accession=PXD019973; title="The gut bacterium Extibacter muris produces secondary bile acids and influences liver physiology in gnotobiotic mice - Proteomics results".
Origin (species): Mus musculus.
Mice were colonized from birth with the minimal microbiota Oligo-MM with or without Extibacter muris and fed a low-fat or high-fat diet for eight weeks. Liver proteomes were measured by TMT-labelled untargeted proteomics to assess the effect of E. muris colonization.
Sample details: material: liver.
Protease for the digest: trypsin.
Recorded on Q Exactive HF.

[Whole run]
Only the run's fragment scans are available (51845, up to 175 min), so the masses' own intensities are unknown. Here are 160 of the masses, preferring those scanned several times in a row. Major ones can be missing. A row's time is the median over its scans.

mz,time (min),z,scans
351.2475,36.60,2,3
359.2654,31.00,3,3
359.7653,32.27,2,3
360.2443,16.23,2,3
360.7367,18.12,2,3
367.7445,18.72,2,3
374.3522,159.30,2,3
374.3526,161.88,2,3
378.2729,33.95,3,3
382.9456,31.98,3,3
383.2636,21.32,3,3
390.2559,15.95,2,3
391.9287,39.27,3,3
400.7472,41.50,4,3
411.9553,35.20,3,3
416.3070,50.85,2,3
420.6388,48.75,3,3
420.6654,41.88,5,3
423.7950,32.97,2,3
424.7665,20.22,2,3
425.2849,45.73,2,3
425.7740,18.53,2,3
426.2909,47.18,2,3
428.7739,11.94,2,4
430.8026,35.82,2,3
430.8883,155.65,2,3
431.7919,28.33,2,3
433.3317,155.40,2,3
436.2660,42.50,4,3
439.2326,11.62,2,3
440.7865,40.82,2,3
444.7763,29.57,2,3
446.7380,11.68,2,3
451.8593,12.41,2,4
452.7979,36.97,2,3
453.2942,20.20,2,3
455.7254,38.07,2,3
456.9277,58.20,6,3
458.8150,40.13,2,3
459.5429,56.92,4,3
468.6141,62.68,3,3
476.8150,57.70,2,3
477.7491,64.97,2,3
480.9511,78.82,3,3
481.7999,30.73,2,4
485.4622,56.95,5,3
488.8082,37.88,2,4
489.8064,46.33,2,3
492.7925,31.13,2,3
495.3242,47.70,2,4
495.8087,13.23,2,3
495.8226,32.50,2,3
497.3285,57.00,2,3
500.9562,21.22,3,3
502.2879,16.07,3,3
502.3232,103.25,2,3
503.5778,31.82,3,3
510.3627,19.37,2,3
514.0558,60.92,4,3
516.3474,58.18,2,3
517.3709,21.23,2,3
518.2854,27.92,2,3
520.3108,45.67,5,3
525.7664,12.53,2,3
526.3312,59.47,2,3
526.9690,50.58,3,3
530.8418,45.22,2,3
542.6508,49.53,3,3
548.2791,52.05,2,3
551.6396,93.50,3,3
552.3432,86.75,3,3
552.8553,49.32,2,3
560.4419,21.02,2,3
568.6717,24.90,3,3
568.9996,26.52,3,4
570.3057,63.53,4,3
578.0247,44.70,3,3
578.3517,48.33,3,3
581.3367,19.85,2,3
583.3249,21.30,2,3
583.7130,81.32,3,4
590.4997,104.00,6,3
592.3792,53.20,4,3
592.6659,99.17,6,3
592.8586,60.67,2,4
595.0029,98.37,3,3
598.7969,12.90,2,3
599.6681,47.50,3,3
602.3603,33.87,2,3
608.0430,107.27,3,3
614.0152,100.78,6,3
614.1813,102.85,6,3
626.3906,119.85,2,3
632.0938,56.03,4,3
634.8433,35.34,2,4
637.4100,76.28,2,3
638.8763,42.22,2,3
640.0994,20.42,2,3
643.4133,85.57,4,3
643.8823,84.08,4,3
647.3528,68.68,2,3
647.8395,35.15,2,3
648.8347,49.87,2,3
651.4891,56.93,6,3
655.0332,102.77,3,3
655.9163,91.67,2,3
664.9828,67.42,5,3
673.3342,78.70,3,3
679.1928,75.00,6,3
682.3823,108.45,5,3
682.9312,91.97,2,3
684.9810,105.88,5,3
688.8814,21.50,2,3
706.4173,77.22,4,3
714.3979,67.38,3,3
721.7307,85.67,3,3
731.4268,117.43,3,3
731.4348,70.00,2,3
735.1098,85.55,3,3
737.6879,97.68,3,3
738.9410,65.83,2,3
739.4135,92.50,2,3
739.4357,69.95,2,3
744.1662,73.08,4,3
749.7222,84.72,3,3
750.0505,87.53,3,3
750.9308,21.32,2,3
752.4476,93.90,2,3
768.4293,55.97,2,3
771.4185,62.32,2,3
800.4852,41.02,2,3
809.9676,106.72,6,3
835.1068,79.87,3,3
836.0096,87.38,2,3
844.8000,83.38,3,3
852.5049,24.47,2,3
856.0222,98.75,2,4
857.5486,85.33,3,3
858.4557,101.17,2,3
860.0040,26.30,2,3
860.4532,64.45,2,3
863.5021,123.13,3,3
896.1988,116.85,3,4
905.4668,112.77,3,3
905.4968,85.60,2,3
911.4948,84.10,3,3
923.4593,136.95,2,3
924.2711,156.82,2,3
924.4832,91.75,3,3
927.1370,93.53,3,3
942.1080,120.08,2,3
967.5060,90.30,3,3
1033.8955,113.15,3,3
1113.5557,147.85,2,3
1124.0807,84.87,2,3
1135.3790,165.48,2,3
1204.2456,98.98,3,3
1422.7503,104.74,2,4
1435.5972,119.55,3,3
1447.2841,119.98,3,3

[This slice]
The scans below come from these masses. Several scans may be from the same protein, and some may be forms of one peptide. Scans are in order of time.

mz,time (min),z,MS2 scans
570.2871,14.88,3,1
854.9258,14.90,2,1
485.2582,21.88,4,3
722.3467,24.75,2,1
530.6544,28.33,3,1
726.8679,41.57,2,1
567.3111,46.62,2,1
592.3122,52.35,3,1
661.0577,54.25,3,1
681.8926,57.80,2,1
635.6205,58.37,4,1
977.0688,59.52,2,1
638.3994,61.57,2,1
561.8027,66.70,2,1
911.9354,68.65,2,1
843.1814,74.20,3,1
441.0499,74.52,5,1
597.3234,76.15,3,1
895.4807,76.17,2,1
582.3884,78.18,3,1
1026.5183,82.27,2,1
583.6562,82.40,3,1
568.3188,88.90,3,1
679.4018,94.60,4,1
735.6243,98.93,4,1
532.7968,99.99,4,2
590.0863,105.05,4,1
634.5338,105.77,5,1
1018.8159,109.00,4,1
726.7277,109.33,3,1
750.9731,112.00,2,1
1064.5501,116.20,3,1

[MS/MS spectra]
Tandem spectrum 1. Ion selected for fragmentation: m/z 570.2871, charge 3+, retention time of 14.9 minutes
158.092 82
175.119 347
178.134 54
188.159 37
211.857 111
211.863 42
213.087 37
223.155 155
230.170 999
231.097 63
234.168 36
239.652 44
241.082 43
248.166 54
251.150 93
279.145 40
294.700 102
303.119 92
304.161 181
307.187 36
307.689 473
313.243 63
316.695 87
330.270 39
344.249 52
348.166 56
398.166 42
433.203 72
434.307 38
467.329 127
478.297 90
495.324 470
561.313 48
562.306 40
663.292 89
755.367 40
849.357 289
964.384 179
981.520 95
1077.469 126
Call: [TMT6plex]-KHHLDGETEEER
Chance of being right: 70%
Alternatives: K[TMT6plex]HHLDGETEEER, 25%
Source protein: Glutathione S-transferase Mu 1 (Gstm1, P10649)
Fragment matches under the best match:
mz,ion
175.119,y1
304.161,y2
433.203,y3
663.292,y5
849.357,y7
964.384,y8
1077.469,y9
495.324,b2
248.166,b2(2+)
316.695,b3(2+)
158.092,y1-NH3
478.297,b2-NH3
239.652,b2-NH3(2+)
307.689,b3-H2O(2+)
330.270,a1
467.329,a2
213.087,internal ET-H2O
223.155,internal HL-CO
231.097,internal ET
251.150,internal HL
230.170,whole tag

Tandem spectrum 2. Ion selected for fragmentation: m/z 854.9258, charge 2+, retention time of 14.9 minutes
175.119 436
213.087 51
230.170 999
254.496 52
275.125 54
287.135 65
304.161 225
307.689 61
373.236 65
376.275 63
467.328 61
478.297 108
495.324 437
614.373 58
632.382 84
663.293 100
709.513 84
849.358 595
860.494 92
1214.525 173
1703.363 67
Call: [TMT6plex]-KHHLDGETEEER
Chance of being right: 90%
Source protein: Glutathione S-transferase Mu 1 (Gstm1, P10649)
Fragment matches:
mz,ion
175.119,y1
304.161,y2
663.293,y5
849.358,y7
1214.525,y10
495.324,b2
632.382,b3
860.494,b5
287.135,y2-NH3
478.297,b2-NH3
614.373,b3-H2O
467.328,a2
275.125,internal HH
230.170,whole tag

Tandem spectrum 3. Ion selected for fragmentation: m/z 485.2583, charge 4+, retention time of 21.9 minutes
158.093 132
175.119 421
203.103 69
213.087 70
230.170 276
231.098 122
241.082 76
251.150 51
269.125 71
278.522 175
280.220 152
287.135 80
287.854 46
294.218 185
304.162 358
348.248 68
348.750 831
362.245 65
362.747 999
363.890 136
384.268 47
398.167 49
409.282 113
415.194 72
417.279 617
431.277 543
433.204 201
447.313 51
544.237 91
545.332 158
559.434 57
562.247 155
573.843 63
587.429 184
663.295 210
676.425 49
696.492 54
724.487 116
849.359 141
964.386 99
Relative to scan 2, the neutral mass is about 229.17 Da heavier. The peaks in common include that scan's y1, y2, y5 and y7. Shifted by that mass: that scan's b2 to 724.487.
Call: [TMT6plex]-K[TMT6plex]HHLDGETEEER
Chance of being right: 99%
Source protein: Glutathione S-transferase Mu 1 (Gstm1, P10649)
Fragment matches:
mz,ion
175.119,y1
304.162,y2
433.204,y3
562.247,y4
663.295,y5
849.359,y7
964.386,y8
587.429,b1
294.218,b1(2+)
724.487,b2
362.747,b2(2+)
431.277,b3(2+)
287.854,b3(3+)
545.332,b5(2+)
363.890,b5(3+)
573.843,b6(2+)
158.093,y1-NH3
287.135,y2-NH3
415.194,y3-H2O
544.237,y4-H2O
559.434,a1
696.492,a2
203.103,internal ET-CO
213.087,internal ET-H2O
231.098,internal ET
251.150,internal HL
230.170,whole tag

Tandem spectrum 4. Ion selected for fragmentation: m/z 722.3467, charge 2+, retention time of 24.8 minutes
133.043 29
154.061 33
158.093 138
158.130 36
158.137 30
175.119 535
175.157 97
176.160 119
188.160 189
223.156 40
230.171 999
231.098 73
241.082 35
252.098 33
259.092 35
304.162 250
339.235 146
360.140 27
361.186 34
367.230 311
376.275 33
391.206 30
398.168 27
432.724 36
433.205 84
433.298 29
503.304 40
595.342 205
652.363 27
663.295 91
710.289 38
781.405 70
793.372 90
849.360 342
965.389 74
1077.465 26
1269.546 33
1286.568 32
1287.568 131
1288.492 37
Compared with scan 2, the neutral mass is about 265.16 Da lighter. Recurring here: scan 2's y1, y2, y5 and y7. Moved by the same mass: scan 2's b3 to 367.230 (b1 here), b5 to 595.342 (b3 here).
Call: [TMT6plex]-HLDGETEEER
Chance of being right: 99%
Source protein: Glutathione S-transferase Mu 1 (Gstm1, P10649)
Fragment matches:
mz,ion
175.119,y1
304.162,y2
433.205,y3
663.295,y5
849.360,y7
1077.465,y9
367.230,b1
595.342,b3
652.363,b4
781.405,b5
391.206,b5(2+)
158.093,y1-NH3
432.724,b6-H2O(2+)
339.235,a1
231.098,internal ET
241.082,internal EE-H2O
259.092,internal EE
360.140,internal ETE
230.171,whole tag

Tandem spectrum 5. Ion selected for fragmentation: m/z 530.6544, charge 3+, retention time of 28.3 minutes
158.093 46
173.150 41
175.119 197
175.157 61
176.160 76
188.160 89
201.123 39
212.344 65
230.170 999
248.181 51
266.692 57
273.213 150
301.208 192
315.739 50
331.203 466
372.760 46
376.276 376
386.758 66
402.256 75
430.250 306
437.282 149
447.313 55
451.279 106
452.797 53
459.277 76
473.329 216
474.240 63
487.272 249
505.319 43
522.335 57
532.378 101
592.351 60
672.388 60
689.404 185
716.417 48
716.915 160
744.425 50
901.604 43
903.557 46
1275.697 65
Call: [TMT6plex]-AK[TMT6plex]NEPSEK[TMT6plex]
Chance of being right: 99%
Source protein: Scaffold attachment factor B2 (Safb2, Q80YR5)
Fragment matches:
mz,ion
376.276,y1
505.319,y2
592.351,y3
689.404,y4
301.208,b1
386.758,b3(2+)
451.279,b4(2+)
273.213,a1
230.170,whole tag

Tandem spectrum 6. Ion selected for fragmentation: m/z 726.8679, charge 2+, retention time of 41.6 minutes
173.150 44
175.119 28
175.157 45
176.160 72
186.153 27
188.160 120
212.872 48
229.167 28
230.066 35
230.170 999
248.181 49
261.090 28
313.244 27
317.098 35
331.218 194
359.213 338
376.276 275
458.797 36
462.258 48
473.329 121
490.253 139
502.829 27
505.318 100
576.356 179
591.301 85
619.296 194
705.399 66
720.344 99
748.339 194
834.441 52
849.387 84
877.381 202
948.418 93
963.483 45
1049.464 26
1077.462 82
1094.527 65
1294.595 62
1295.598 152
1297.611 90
Call: [TMT6plex]-EMEEEAEK[TMT6plex]
Chance of being right: 99%
Source protein: Polyadenylate-binding protein 2 (Pabpn1, Q8CCS6)
Fragment matches:
mz,ion
376.276,y1
505.318,y2
576.356,y3
705.399,y4
834.441,y5
963.483,y6
1094.527,y7
359.213,b1
490.253,b2
619.296,b3
748.339,b4
877.381,b5
948.418,b6
1077.462,b7
331.218,a1
462.258,a2
591.301,a3
720.344,a4
849.387,a5
1049.464,a7
261.090,internal ME
230.170,whole tag

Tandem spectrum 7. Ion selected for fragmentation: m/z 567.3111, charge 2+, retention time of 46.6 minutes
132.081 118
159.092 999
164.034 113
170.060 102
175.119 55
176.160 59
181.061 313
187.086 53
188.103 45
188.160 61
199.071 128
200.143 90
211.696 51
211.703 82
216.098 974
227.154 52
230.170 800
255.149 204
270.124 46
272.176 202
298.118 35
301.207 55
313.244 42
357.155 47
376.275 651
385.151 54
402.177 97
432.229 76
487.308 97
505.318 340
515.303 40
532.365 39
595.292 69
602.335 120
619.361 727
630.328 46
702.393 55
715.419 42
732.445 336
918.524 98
Call: SQWLNEK[TMT6plex]
Chance of being right: 99%
Source protein: Glutathione S-transferase Mu 1 (Gstm1, P10649) (or a close relative)
Fragment matches:
mz,ion
376.275,y1
505.318,y2
619.361,y3
732.445,y4
918.524,y5
216.098,b2
402.177,b3
487.308,y2-H2O
602.335,y3-NH3
715.419,y4-NH3
199.071,b2-NH3
385.151,b3-NH3
188.103,a2
159.092,Imm-W
230.170,whole tag

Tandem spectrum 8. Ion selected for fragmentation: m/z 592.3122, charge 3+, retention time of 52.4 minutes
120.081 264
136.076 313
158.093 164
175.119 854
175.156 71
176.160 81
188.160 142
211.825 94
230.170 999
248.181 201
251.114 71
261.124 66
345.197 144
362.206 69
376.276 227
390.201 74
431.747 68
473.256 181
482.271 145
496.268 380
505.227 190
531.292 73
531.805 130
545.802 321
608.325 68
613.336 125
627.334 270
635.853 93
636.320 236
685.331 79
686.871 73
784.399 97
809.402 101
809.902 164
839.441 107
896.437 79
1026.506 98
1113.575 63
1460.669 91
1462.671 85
Call: [TMT6plex]-C[Carbamidomethyl]DK[TMT6plex]EVYFAER
Chance of being right: 99%
Source protein: Cysteine-rich protein 1 (Crip1, P63254)
Fragment matches:
mz,ion
175.119,y1
685.331,y5
784.399,y6
635.853,y8(2+)
390.201,b1
505.227,b2
431.747,b3(2+)
496.268,b4(2+)
545.802,b5(2+)
627.334,b6(2+)
158.093,y1-NH3
362.206,a1
120.081,Imm-F
136.076,Imm-Y
230.170,whole tag

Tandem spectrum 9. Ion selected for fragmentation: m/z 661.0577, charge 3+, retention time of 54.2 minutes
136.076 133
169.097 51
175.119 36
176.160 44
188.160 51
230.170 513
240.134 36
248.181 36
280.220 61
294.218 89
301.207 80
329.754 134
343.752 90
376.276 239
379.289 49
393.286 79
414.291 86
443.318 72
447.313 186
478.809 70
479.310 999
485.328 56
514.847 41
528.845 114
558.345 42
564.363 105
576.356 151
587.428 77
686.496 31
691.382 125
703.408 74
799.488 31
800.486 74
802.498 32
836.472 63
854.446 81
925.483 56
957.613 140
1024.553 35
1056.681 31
Call: [TMT6plex]-K[TMT6plex]VVGDVAYDEAK[TMT6plex]
Chance of being right: 99%
Source protein: C-1-tetrahydrofolate synthase, cytoplasmic (Mthfd1, Q922D8)
Fragment matches:
mz,ion
376.276,y1
447.313,y2
576.356,y3
691.382,y4
854.446,y5
925.483,y6
1024.553,y7
587.428,b1
294.218,b1(2+)
686.496,b2
343.752,b2(2+)
393.286,b3(2+)
957.613,b5
479.310,b5(2+)
1056.681,b6
528.845,b6(2+)
564.363,b7(2+)
703.408,b9(2+)
558.345,y3-H2O
136.076,Imm-Y
230.170,whole tag

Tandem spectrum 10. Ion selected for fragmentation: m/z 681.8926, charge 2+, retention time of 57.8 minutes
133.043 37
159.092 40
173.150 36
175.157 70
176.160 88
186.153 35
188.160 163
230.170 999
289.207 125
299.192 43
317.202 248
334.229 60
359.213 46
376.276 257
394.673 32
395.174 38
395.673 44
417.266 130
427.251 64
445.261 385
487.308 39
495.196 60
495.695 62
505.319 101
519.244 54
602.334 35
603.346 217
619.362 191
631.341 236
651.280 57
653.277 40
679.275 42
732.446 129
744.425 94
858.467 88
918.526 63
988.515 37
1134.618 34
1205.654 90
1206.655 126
Against scan 7, this peptide measures about 229.16 Da heavier. The peaks in common include scan 7's y1, y2, y3, y4 and y5. Shifted by that mass: that scan's b2 to 445.261, b3 to 631.341.
Call: [TMT6plex]-SQWLNEK[TMT6plex]
Chance of being right: 99%
Source protein: Glutathione S-transferase Mu 1 (Gstm1, P10649) (or a close relative)
Fragment matches:
mz,ion
376.276,y1
505.319,y2
619.362,y3
732.446,y4
918.526,y5
317.202,b1
445.261,b2
631.341,b3
744.425,b4
858.467,b5
487.308,y2-H2O
602.334,y3-NH3
427.251,b2-H2O
289.207,a1
417.266,a2
603.346,a3
159.092,Imm-W
230.170,whole tag

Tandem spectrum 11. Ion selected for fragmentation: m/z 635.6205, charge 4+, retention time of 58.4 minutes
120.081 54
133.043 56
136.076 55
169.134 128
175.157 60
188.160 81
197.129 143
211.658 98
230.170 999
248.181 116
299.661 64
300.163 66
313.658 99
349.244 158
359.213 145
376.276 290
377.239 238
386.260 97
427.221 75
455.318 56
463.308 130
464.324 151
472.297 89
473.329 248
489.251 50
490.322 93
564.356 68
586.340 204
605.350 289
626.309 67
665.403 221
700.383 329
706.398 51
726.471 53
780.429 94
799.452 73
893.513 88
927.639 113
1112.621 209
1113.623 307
Call: [TMT6plex]-ELNNVC[Carbamidomethyl]EPVVTQPK[TMT6plex]PK[TMT6plex]
Chance of being right: 99%
Source protein: Heat shock protein 105 kDa (Hsph1, Q61699)
Fragment matches:
mz,ion
376.276,y1
473.329,y2
927.639,y4
464.324,y4(2+)
726.471,y9(2+)
359.213,b1
472.297,b2
586.340,b3
700.383,b4
799.452,b5
455.318,y2-H2O
133.043,Imm-C(cam)
230.170,whole tag

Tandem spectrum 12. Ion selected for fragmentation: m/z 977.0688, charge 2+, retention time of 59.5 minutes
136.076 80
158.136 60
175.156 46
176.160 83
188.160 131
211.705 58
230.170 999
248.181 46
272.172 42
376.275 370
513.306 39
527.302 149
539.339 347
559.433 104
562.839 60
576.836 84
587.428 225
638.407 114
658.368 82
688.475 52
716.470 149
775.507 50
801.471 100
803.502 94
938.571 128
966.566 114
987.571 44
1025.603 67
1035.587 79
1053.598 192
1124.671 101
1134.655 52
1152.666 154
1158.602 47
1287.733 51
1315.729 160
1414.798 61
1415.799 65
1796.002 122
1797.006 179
Call: [TMT6plex]-K[TMT6plex]ESYSVYVYK[TMT6plex]
Chance of being right: 99%
Source protein: Histone H2B type 1-C/E/G (H2bc4, Q6ZWY9) (or a close relative)
Fragment matches:
mz,ion
376.275,y1
539.339,y2
638.407,y3
801.471,y4
987.571,y6
587.428,b1
716.470,b2
803.502,b3
966.566,b4
1053.598,b5
527.302,b5(2+)
1152.666,b6
576.836,b6(2+)
1315.729,b7
658.368,b7(2+)
1414.798,b8
1035.587,b5-H2O
1134.655,b6-H2O
559.433,a1
688.475,a2
775.507,a3
938.571,a4
1025.603,a5
1124.671,a6
1287.733,a7
136.076,Imm-Y
230.170,whole tag
1415.799,b8 M+1

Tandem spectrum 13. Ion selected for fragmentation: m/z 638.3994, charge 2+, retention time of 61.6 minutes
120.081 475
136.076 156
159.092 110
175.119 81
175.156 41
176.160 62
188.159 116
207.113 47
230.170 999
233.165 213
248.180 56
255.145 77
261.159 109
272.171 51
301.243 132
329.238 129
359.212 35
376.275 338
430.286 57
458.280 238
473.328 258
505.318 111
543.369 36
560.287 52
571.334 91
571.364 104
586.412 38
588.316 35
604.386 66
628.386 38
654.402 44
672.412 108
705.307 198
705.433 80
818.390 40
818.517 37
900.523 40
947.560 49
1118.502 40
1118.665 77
Call: [TMT6plex]-VELTVEK[TMT6plex]
Chance of being right: 98%
Source protein: Ganglioside GM2 activator (Gm2a, Q60648) (or a close relative)
Fragment matches:
mz,ion
376.275,y1
505.318,y2
604.386,y3
705.433,y4
818.517,y5
947.560,y6
329.238,b1
458.280,b2
571.364,b3
672.412,b4
900.523,b6
654.402,b4-H2O
301.243,a1
430.286,a2
543.369,a3
230.170,whole tag

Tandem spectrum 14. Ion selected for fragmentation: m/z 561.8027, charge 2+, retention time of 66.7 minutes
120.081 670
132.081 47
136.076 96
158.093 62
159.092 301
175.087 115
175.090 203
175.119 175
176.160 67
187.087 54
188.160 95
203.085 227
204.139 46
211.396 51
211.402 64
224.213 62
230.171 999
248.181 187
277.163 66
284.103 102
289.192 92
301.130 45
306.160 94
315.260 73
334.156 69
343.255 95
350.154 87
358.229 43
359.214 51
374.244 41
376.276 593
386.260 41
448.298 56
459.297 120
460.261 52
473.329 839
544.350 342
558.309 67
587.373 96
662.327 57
Call: MAFWNPK[TMT6plex]
Chance of being right: 95%
Source protein: Glutathione S-transferase Mu 2 (Gstm2, P15626)
Fragment matches:
mz,ion
376.276,y1
473.329,y2
587.373,y3
203.085,b2
350.154,b3
175.090,a2
301.130,internal WN
306.160,internal FW-CO
334.156,internal FW
120.081,Imm-F
159.092,Imm-W
230.171,whole tag

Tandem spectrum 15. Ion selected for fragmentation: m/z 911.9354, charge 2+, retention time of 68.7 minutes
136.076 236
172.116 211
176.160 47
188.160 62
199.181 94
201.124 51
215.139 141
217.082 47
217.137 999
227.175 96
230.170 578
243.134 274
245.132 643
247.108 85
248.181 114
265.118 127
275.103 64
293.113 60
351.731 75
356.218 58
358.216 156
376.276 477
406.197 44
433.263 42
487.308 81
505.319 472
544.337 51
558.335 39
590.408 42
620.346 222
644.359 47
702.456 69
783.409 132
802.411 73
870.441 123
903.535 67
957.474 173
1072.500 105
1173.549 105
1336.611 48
Call: MLLEYTDSSYDEK[TMT6plex]
Chance of being right: 99%
Source protein: Glutathione S-transferase Mu 1 (Gstm1, P10649)
Fragment matches:
mz,ion
376.276,y1
505.319,y2
620.346,y3
783.409,y4
870.441,y5
957.474,y6
1072.500,y7
1173.549,y8
1336.611,y9
245.132,b2
358.216,b3
487.308,y2-H2O
217.137,a2
199.181,internal LL-CO
215.139,internal LE-CO
217.082,internal TD
227.175,internal LL
243.134,internal LE
247.108,internal YT-H2O
265.118,internal YT
275.103,internal EY-H2O
293.113,internal EY
356.218,internal LLE
406.197,internal LEY
136.076,Imm-Y
230.170,whole tag

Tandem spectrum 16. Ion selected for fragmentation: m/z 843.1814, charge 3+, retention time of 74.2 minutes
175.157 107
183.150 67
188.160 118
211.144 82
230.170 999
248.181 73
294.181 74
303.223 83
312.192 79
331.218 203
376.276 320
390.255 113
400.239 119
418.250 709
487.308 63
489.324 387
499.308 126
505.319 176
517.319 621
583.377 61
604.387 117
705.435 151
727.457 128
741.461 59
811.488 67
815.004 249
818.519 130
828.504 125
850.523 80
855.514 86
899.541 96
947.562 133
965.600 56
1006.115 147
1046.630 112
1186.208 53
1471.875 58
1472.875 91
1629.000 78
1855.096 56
Relative to scan 13, the neutral mass is about 1251.74 Da heavier. Shared peaks include scan 13's y1, y2, y3, y4, y5 and y6.
Call: [TMT6plex]-TSVPLTAPQK[TMT6plex]VELTVEK[TMT6plex]
Chance of being right: 99%
Source protein: Ganglioside GM2 activator (Gm2a, Q60648)
Fragment matches:
mz,ion
376.276,y1
505.319,y2
604.387,y3
705.435,y4
818.519,y5
947.562,y6
1046.630,y7
1629.000,y10
815.004,y10(2+)
850.523,y11(2+)
1006.115,y14(2+)
331.218,b1
418.250,b2
517.319,b3
727.457,b5
828.504,b6
899.541,b7
741.461,b10(2+)
855.514,b12(2+)
487.308,y2-H2O
294.181,y3-NH3(2+)
400.239,b2-H2O
499.308,b3-H2O
303.223,a1
390.255,a2
489.324,a3
183.150,internal PL-CO
211.144,internal PL
312.192,internal PLT
583.377,internal PQK[TMT6plex]
811.488,internal PQK[TMT6plex]VE
230.170,whole tag

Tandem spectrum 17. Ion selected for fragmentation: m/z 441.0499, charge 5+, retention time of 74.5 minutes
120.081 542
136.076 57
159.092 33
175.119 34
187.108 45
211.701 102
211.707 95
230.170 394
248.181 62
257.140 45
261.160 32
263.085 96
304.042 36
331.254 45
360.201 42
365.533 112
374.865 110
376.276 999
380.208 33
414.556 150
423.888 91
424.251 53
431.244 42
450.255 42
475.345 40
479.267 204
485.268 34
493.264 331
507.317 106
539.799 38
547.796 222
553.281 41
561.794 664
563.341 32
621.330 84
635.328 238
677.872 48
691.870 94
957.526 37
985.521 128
Call: [TMT6plex]-FREWHHFLVVNMK[TMT6plex]
Chance of being right: 99%
Source protein: Phosphatidylethanolamine-binding protein 1 (Pebp1, P70296)
Fragment matches:
mz,ion
376.276,y1
507.317,y2
985.521,b5
493.264,b5(2+)
561.794,b6(2+)
374.865,b6(3+)
635.328,b7(2+)
423.888,b7(3+)
691.870,b8(2+)
553.281,b6-NH3(2+)
957.526,a5
261.160,internal FL
120.081,Imm-F
159.092,Imm-W
230.170,whole tag

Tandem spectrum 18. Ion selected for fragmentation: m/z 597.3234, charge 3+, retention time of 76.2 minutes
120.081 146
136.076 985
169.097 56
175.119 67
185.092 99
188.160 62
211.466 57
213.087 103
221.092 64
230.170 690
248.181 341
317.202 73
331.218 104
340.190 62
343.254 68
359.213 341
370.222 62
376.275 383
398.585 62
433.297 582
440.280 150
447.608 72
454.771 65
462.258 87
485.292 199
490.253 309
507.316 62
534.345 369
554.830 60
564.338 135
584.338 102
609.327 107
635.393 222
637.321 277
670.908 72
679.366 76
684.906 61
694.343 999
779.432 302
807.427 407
Call: [TMT6plex]-EMFGLYGQTTGK[TMT6plex]
Chance of being right: 99%
Source protein: Small COPII coat GTPase SAR1B (Sar1b, Q9CQC9)
Fragment matches:
mz,ion
376.275,y1
433.297,y2
534.345,y3
635.393,y4
359.213,b1
490.253,b2
637.321,b3
694.343,b4
807.427,b5
331.218,a1
462.258,a2
609.327,a3
779.432,a5
221.092,internal YG
120.081,Imm-F
136.076,Imm-Y
230.170,whole tag

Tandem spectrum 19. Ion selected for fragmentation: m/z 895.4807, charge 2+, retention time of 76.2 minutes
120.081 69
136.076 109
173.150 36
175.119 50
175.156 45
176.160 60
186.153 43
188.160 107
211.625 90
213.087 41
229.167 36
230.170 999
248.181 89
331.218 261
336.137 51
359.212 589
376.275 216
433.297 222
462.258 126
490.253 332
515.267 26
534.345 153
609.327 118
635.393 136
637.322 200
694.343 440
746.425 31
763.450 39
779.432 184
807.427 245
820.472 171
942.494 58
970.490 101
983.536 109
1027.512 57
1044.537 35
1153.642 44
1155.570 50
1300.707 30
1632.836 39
The same neutral mass as scan 18, at another charge and at about the same time. Shared peaks include that scan's b2, b3, b4, b5, y1, y2, y3 and y4.
Call: [TMT6plex]-EMFGLYGQTTGK[TMT6plex]
Chance of being right: 99%
Source protein: Small COPII coat GTPase SAR1B (Sar1b, Q9CQC9)
Fragment matches:
mz,ion
376.275,y1
433.297,y2
534.345,y3
635.393,y4
763.450,y5
820.472,y6
983.536,y7
1153.642,y9
1300.707,y10
359.212,b1
490.253,b2
637.322,b3
694.343,b4
807.427,b5
970.490,b6
1027.512,b7
1155.570,b8
746.425,y5-NH3
331.218,a1
462.258,a2
609.327,a3
779.432,a5
942.494,a6
336.137,internal MFG
120.081,Imm-F
136.076,Imm-Y
230.170,whole tag

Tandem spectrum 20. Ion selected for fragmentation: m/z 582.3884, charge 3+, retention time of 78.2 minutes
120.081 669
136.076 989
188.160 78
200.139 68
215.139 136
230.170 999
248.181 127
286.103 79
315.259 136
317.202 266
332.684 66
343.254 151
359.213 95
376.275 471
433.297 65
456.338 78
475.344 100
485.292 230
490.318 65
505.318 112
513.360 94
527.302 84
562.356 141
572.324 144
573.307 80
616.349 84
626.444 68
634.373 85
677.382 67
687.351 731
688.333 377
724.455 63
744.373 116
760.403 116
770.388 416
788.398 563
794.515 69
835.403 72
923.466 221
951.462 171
Call: [TMT6plex]-ILGLIESGK[TMT6plex]K[TMT6plex]
Chance of being right: 90%
Source protein: Aldehyde dehydrogenase, cytosolic 1 (Aldh1a7, O35945)
Fragment matches:
mz,ion
376.275,y1
343.254,b1
456.338,b2
513.360,b3
626.444,b4
315.259,a1
230.170,whole tag

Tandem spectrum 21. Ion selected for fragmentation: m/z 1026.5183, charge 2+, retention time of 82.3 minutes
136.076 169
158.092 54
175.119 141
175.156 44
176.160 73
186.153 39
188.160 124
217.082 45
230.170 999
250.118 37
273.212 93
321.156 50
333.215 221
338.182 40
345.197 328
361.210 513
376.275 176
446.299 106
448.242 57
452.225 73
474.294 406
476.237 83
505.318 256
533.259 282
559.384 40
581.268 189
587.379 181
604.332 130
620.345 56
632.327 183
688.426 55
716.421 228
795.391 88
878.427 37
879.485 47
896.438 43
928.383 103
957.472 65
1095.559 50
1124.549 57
Relative to scan 15, this peptide measures about 229.17 Da heavier. Shared peaks include scan 15's y1, y2, y3 and y6. Shifted by that mass: scan 15's b2 to 474.294, b3 to 587.379.
Call: [TMT6plex]-MLLEYTDSSYDEK[TMT6plex]
Chance of being right: 99%
Source protein: Glutathione S-transferase Mu 1 (Gstm1, P10649)
Fragment matches:
mz,ion
376.275,y1
505.318,y2
620.345,y3
957.472,y6
361.210,b1
474.294,b2
587.379,b3
716.421,b4
879.485,b5
1095.559,b7
333.215,a1
446.299,a2
559.384,a3
688.426,a4
217.082,internal TD
136.076,Imm-Y
230.170,whole tag
Probably mixed in: [TMT6plex]-DMGVYTLDMTDENYR, 2+, precursor 1026.46. Ions: y1 175.119, y2 338.182, y3 452.225, b2 476.237, b3 533.259, y4 581.268, b4 632.327, b5 795.391, b6 896.438, y7 928.383, b8 1124.549

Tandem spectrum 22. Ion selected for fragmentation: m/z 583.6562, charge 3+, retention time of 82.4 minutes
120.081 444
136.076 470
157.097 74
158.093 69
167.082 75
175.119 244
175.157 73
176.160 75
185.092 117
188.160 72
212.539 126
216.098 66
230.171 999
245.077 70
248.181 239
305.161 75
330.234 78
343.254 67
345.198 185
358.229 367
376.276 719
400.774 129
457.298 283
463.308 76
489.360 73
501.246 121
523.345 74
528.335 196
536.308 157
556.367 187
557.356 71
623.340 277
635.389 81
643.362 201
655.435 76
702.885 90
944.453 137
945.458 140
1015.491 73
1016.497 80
Call: [TMT6plex]-N[Deamidated]NREEQIISLFR
Chance of being right: 60%
Source protein: Endoribonuclease LACTB2 (Lactb2, Q99KR3), if the peptide is right
Fragment matches:
mz,ion
175.119,y1
635.389,y5
702.885,y11(2+)
345.198,b1
501.246,b6(2+)
158.093,y1-NH3
305.161,y2-NH3
120.081,Imm-F
230.171,whole tag

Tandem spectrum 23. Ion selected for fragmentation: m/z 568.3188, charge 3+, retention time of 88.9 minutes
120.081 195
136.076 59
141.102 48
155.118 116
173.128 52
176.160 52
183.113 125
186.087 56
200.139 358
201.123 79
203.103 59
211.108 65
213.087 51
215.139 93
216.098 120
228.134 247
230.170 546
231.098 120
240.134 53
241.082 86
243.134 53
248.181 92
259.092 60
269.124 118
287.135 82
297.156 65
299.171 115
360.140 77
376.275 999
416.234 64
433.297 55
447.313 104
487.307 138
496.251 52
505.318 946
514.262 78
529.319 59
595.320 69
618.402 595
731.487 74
Call: NLANTVTEEILEK[TMT6plex]
Chance of being right: 99%
Source protein: Heterogeneous nuclear ribonucleoprotein Q (Syncrip, Q7TMK9)
Fragment matches:
mz,ion
376.275,y1
505.318,y2
618.402,y3
731.487,y4
228.134,b2
299.171,b3
514.262,b5
487.307,y2-H2O
211.108,b2-NH3
496.251,b5-H2O
595.320,b6-H2O
200.139,a2
173.128,internal TV-CO
183.113,internal TV-H2O
186.087,internal AN
201.123,internal TV
203.103,internal TE-CO
213.087,internal TE-H2O
215.139,internal EI-CO
216.098,internal NT
231.098,internal TE
241.082,internal EE-H2O
243.134,internal EI
259.092,internal EE
269.124,internal ANT-H2O
287.135,internal ANT
360.140,internal TEE
230.170,whole tag

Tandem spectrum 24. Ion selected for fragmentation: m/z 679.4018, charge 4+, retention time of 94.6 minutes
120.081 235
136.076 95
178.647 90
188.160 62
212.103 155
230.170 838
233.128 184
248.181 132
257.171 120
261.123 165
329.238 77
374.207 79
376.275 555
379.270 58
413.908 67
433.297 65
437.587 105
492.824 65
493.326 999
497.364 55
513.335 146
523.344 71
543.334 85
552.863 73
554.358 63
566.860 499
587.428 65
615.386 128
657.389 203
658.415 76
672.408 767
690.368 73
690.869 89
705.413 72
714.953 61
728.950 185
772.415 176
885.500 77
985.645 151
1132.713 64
Call: [TMT6plex]-K[TMT6plex]LGLDFPNLPYLIDGSHK[TMT6plex]
Chance of being right: 99%
Source protein: Glutathione S-transferase Mu 1 (Gstm1, P10649) (or a close relative)
Fragment matches:
mz,ion
376.275,y1
513.335,y2
257.171,y2(2+)
657.389,y4
772.415,y5
885.500,y6
587.428,b1
379.270,b3(2+)
985.645,b5
493.326,b5(2+)
1132.713,b6
566.860,b6(2+)
615.386,b7(2+)
672.408,b8(2+)
728.950,b9(2+)
212.103,internal PN
233.128,internal PY-CO
261.123,internal PY
374.207,internal LPY
120.081,Imm-F
136.076,Imm-Y
230.170,whole tag

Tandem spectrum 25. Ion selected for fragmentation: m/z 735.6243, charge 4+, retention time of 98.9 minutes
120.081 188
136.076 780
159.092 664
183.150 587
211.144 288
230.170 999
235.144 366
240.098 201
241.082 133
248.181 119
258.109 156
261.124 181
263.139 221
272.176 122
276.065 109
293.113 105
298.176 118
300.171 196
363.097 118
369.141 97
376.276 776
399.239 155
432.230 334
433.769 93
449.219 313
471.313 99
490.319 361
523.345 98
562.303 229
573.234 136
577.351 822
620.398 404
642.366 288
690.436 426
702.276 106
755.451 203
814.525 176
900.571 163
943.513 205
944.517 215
Call: YVWLVYEQEQPLSC[Carbamidomethyl]DEPILSNK[TMT6plex]
Chance of being right: 90%
Source protein: Phosphatidylethanolamine-binding protein 1 (Pebp1, P70296)
Fragment matches:
mz,ion
376.276,y1
490.319,y2
577.351,y3
690.436,y4
900.571,y6
263.139,b2
449.219,b3
562.303,b4
235.144,a2
183.150,internal PL-CO
211.144,internal PL
240.098,internal EQ-H2O
258.109,internal EQ
272.176,internal WL-CO
276.065,internal C[Carbamidomethyl]D
293.113,internal YE
298.176,internal PLS
300.171,internal WL
363.097,internal SC[Carbamidomethyl]D
399.239,internal VWL
573.234,internal PLSC[Carbamidomethyl]D
702.276,internal PLSC[Carbamidomethyl]DE
136.076,Imm-Y
159.092,Imm-W
230.170,whole tag

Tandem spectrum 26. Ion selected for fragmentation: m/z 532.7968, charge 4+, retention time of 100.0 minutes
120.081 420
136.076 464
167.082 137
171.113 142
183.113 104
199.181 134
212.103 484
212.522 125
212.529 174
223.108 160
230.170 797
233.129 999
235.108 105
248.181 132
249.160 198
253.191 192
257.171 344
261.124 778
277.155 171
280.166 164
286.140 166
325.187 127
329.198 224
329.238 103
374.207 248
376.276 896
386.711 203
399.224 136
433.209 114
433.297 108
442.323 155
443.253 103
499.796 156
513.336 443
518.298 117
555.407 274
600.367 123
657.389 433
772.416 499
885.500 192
Compared with scan 24, this peptide measures about 586.42 Da lighter. Shared peaks include that scan's y1, y2, y2(2+), y4, y5 and y6. Moved by the same mass: scan 24's b5 to 399.224 (b4 here).
Call: LGLDFPNLPYLIDGSHK[TMT6plex]
Chance of being right: 99%
Source protein: Glutathione S-transferase Mu 1 (Gstm1, P10649) (or a close relative)
Fragment matches:
mz,ion
376.276,y1
513.336,y2
257.171,y2(2+)
600.367,y3
657.389,y4
329.198,y4(2+)
772.416,y5
386.711,y5(2+)
885.500,y6
443.253,y6(2+)
499.796,y7(2+)
171.113,b2
399.224,b4
212.103,internal PN
233.129,internal PY-CO
249.160,internal YL-CO
261.124,internal PY
277.155,internal YL
286.140,internal GLD
325.187,internal PNL
374.207,internal LPY
433.209,internal GLDF
120.081,Imm-F
136.076,Imm-Y
230.170,whole tag

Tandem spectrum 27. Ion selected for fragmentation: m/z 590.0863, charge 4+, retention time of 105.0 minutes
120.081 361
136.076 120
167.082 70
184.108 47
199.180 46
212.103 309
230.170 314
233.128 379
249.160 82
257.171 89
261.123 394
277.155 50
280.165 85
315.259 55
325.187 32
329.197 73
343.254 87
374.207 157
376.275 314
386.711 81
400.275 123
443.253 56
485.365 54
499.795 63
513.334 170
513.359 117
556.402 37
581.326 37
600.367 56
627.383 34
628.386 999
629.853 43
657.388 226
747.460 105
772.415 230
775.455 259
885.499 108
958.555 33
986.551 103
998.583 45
Against scan 26, this peptide measures about 229.16 Da heavier. Recurring here: that scan's y3, y4, y4(2+), y5, y5(2+), y6, y6(2+) and y7(2+). Moved by the same mass: that scan's b2 to 400.275, b4 to 628.386.
Call: [TMT6plex]-LGLDFPNLPYLIDGSHK[TMT6plex]
Chance of being right: 99%
Source protein: Glutathione S-transferase Mu 1 (Gstm1, P10649) (or a close relative)
Fragment matches:
mz,ion
376.275,y1
513.334,y2
257.171,y2(2+)
600.367,y3
657.388,y4
329.197,y4(2+)
772.415,y5
386.711,y5(2+)
885.499,y6
443.253,y6(2+)
998.583,y7
499.795,y7(2+)
581.326,y8(2+)
629.853,y9(2+)
343.254,b1
400.275,b2
513.359,b3
628.386,b4
775.455,b5
986.551,b7
315.259,a1
485.365,a3
747.460,a5
958.555,a7
184.108,internal PN-CO
212.103,internal PN
233.128,internal PY-CO
249.160,internal YL-CO
261.123,internal PY
277.155,internal YL
325.187,internal PNL
374.207,internal LPY
120.081,Imm-F
136.076,Imm-Y
230.170,whole tag

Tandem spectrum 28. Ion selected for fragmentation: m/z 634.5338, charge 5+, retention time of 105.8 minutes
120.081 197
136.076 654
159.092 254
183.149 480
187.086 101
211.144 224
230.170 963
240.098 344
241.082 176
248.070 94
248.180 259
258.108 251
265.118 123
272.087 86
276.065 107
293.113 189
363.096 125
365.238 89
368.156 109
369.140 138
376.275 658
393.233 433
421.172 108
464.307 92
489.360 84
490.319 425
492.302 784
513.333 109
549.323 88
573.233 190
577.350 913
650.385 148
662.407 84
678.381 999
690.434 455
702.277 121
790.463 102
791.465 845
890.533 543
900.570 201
Compared with scan 25, the neutral mass is about 229.16 Da heavier. The peaks in common include scan 25's y1, y2, y3, y4 and y6. Shifted by that mass: that scan's b2 to 492.302, b3 to 678.381, b4 to 791.465.
Call: [TMT6plex]-YVWLVYEQEQPLSC[Carbamidomethyl]DEPILSNK[TMT6plex]
Chance of being right: 90%
Source protein: Phosphatidylethanolamine-binding protein 1 (Pebp1, P70296)
Fragment matches:
mz,ion
376.275,y1
490.319,y2
577.350,y3
690.434,y4
900.570,y6
393.233,b1
492.302,b2
678.381,b3
791.465,b4
890.533,b5
365.238,a1
464.307,a2
650.385,a3
183.149,internal PL-CO
211.144,internal PL
240.098,internal EQ-H2O
248.070,internal SC[Carbamidomethyl]
258.108,internal EQ
265.118,internal YE-CO
276.065,internal C[Carbamidomethyl]D
293.113,internal YE
363.096,internal SC[Carbamidomethyl]D
421.172,internal YEQ
573.233,internal PLSC[Carbamidomethyl]D
702.277,internal PLSC[Carbamidomethyl]DE
136.076,Imm-Y
159.092,Imm-W
230.170,whole tag

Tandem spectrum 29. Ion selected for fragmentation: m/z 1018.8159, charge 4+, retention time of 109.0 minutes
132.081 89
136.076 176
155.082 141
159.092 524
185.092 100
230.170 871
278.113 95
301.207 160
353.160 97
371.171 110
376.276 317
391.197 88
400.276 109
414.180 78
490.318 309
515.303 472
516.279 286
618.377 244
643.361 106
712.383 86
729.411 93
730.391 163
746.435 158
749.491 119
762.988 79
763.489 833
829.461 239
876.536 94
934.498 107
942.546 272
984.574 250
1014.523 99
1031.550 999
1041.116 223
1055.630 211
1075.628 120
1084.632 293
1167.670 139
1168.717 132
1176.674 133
Call: [TMT6plex]-AVDQSVLLLK[TMT6plex]PESELSPSWIYNLPGMQQNK[TMT6plex]
Chance of being right: 99%
Source protein: Murinoglobulin-1 (Mug1, P28665)
Fragment matches:
mz,ion
376.276,y1
490.318,y2
618.377,y3
746.435,y4
934.498,y6
1031.550,y7
516.279,y7(2+)
301.207,b1
400.276,b2
515.303,b3
643.361,b4
730.391,b5
829.461,b6
942.546,b7
1055.630,b8
1168.717,b9
763.489,b10(2+)
876.536,b12(2+)
984.574,b14(2+)
1041.116,b15(2+)
1084.632,b16(2+)
1176.674,b18(2+)
729.411,y4-NH3
1014.523,y7-NH3
712.383,b5-H2O
1075.628,b16-H2O(2+)
1167.670,b18-H2O(2+)
155.082,internal PG
185.092,internal SP
278.113,internal YN
353.160,internal PSW-H2O
371.171,internal PSW
391.197,internal IYN
414.180,internal PGMQ
136.076,Imm-Y
159.092,Imm-W
230.170,whole tag

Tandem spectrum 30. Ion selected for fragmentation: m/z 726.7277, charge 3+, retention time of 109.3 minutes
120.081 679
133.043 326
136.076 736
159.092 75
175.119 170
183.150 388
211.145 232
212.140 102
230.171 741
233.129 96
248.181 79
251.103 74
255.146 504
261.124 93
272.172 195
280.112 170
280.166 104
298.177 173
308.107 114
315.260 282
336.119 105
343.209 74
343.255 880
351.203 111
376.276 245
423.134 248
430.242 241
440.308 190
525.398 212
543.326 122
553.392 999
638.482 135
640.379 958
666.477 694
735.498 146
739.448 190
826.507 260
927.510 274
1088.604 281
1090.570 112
Call: [TMT6plex]-LPIIC[Carbamidomethyl]FDYGMVPISAPR
Chance of being right: 99%
Source protein: Murinoglobulin-1 (Mug1, P28665)
Fragment matches:
mz,ion
175.119,y1
272.172,y2
343.209,y3
430.242,y4
543.326,y5
640.379,y6
739.448,y7
927.510,y9
1090.570,y10
343.255,b1
440.308,b2
553.392,b3
666.477,b4
826.507,b5
1088.604,b7
255.146,y2-NH3
315.260,a1
525.398,a3
638.482,a4
183.150,internal PI-CO
211.145,internal PI
280.112,internal C[Carbamidomethyl]F-CO
280.166,internal PIS-H2O
298.177,internal PIS
308.107,internal C[Carbamidomethyl]F
336.119,internal DYG
423.134,internal C[Carbamidomethyl]FD
120.081,Imm-F
133.043,Imm-C(cam)
136.076,Imm-Y
230.171,whole tag

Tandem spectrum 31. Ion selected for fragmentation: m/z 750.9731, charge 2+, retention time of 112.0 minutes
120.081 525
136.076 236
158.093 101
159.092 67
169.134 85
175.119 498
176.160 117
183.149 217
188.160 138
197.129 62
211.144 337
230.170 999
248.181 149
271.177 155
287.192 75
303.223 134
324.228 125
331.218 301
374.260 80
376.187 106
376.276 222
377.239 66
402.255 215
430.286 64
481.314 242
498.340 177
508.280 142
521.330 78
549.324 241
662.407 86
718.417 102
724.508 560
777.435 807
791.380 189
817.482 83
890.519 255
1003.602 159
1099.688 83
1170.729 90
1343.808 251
Call: [TMT6plex]-TAFLDLLPLIR
Chance of being right: 99%
Source protein: Peroxisomal acyl-coenzyme A oxidase 2 (Acox2, Q9QXD1)
Fragment matches:
mz,ion
175.119,y1
498.340,y4
724.508,y6
1099.688,y9
1170.729,y10
331.218,b1
402.255,b2
549.324,b3
662.407,b4
777.435,b5
890.519,b6
1003.602,b7
158.093,y1-NH3
271.177,y2-NH3
481.314,y4-NH3
303.223,a1
374.260,a2
521.330,a3
183.149,internal LP-CO
211.144,internal LP
324.228,internal LLP
376.187,internal FLD
120.081,Imm-F
230.170,whole tag

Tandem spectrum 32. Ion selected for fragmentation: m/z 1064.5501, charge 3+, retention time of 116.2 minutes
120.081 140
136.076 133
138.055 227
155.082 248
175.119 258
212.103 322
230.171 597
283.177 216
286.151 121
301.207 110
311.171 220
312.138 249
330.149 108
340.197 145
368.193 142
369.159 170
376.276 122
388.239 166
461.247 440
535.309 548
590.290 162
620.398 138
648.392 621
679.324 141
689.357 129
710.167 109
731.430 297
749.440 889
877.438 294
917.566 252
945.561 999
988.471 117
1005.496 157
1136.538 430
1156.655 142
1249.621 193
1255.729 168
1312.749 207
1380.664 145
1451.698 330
Call: [TMT6plex]-ASFITPVPGGVGPMTVAMLMQSTVESAQR
Chance of being right: 99%
Source protein: C-1-tetrahydrofolate synthase, cytoplasmic (Mthfd1, Q922D8)
Fragment matches:
mz,ion
175.119,y1
461.247,y4
590.290,y5
689.357,y6
877.438,y8
1005.496,y9
1136.538,y10
1249.621,y11
1380.664,y12
1451.698,y13
301.207,b1
388.239,b2
535.309,b3
648.392,b4
749.440,b5
945.561,b7
1156.655,b10
1255.729,b11
1312.749,b12
286.151,y2-NH3
988.471,y9-NH3
731.430,b5-H2O
620.398,a4
917.566,a7
155.082,internal PG
212.103,internal PGG
311.171,internal VPGG
312.138,internal PMT-H2O
330.149,internal PMT
368.193,internal PGGVG
120.081,Imm-F
230.171,whole tag

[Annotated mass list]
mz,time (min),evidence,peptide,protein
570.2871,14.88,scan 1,[TMT6plex]-KHHLDGETEEER (site uncertain),Gstm1
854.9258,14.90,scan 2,[TMT6plex]-KHHLDGETEEER,Gstm1
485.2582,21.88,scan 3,[TMT6plex]-K[TMT6plex]HHLDGETEEER,Gstm1
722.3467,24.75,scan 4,[TMT6plex]-HLDGETEEER,Gstm1
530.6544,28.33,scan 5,[TMT6plex]-AK[TMT6plex]NEPSEK[TMT6plex],Safb2
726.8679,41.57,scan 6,[TMT6plex]-EMEEEAEK[TMT6plex],Pabpn1
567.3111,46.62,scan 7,SQWLNEK[TMT6plex],Gstm1 (or a close relative)
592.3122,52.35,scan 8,[TMT6plex]-C[Carbamidomethyl]DK[TMT6plex]EVYFAER,Crip1
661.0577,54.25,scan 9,[TMT6plex]-K[TMT6plex]VVGDVAYDEAK[TMT6plex],Mthfd1
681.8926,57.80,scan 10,[TMT6plex]-SQWLNEK[TMT6plex],Gstm1 (or a close relative)
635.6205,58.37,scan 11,[TMT6plex]-ELNNVC[Carbamidomethyl]EPVVTQPK[TMT6plex]PK[TMT6plex],Hsph1
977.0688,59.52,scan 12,[TMT6plex]-K[TMT6plex]ESYSVYVYK[TMT6plex],H2bc4 (or a close relative)
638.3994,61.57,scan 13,[TMT6plex]-VELTVEK[TMT6plex],Gm2a (or a close relative)
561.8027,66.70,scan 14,MAFWNPK[TMT6plex],Gstm2
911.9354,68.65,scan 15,MLLEYTDSSYDEK[TMT6plex],Gstm1
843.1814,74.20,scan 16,[TMT6plex]-TSVPLTAPQK[TMT6plex]VELTVEK[TMT6plex],Gm2a
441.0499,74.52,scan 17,[TMT6plex]-FREWHHFLVVNMK[TMT6plex],Pebp1
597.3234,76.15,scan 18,[TMT6plex]-EMFGLYGQTTGK[TMT6plex],Sar1b
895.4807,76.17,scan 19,[TMT6plex]-EMFGLYGQTTGK[TMT6plex],Sar1b
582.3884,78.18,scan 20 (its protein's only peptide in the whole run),[TMT6plex]-ILGLIESGK[TMT6plex]K[TMT6plex],Aldh1a7 (rests on one peptide)
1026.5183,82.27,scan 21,[TMT6plex]-MLLEYTDSSYDEK[TMT6plex],Gstm1
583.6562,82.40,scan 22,[TMT6plex]-N[Deamidated]NREEQIISLFR (uncertain),"Lactb2, if the peptide is right"
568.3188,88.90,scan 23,NLANTVTEEILEK[TMT6plex],Syncrip
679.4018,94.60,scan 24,[TMT6plex]-K[TMT6plex]LGLDFPNLPYLIDGSHK[TMT6plex],Gstm1 (or a close relative)
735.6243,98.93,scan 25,YVWLVYEQEQPLSC[Carbamidomethyl]DEPILSNK[TMT6plex],Pebp1
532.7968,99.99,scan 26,LGLDFPNLPYLIDGSHK[TMT6plex],Gstm1 (or a close relative)
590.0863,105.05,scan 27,[TMT6plex]-LGLDFPNLPYLIDGSHK[TMT6plex],Gstm1 (or a close relative)
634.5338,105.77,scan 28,[TMT6plex]-YVWLVYEQEQPLSC[Carbamidomethyl]DEPILSNK[TMT6plex],Pebp1
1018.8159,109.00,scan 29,[TMT6plex]-AVDQSVLLLK[TMT6plex]PESELSPSWIYNLPGMQQNK[TMT6plex],Mug1
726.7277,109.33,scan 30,[TMT6plex]-LPIIC[Carbamidomethyl]FDYGMVPISAPR,Mug1
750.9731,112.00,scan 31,[TMT6plex]-TAFLDLLPLIR,Acox2
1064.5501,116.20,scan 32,[TMT6plex]-ASFITPVPGGVGPMTVAMLMQSTVESAQR,Mthfd1

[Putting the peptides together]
- Scans 1, 2, 3, 4, 7, 10, 15, 21, 24, 26 and 27: 6 peptides of Glutathione S-transferase Mu 1 (Gstm1, P10649). These scans cover residues 19-31, 44-50, 52-69 and 83-94 of its 218 residues. 3 of the peptides could also come from a close relative.
- Scans 9 and 32: 2 peptides of C-1-tetrahydrofolate synthase, cytoplasmic (Mthfd1, Q922D8). These scans cover residues 251-262 and 265-293 of its 935 residues.
- Scans 13 and 16: 2 peptides of Ganglioside GM2 activator (Gm2a, Q60648). These scans cover residues 72-88 of its 193 residues. 1 of the peptides could also come from a close relative.
- Scans 17, 25 and 28: 2 peptides of Phosphatidylethanolamine-binding protein 1 (Pebp1, P70296). These scans cover residues 81-93 and 120-141 of its 187 residues.
- Scans 29 and 30: 2 peptides of Murinoglobulin-1 (Mug1, P28665). These scans cover residues 591-620 and 676-692 of its 1476 residues.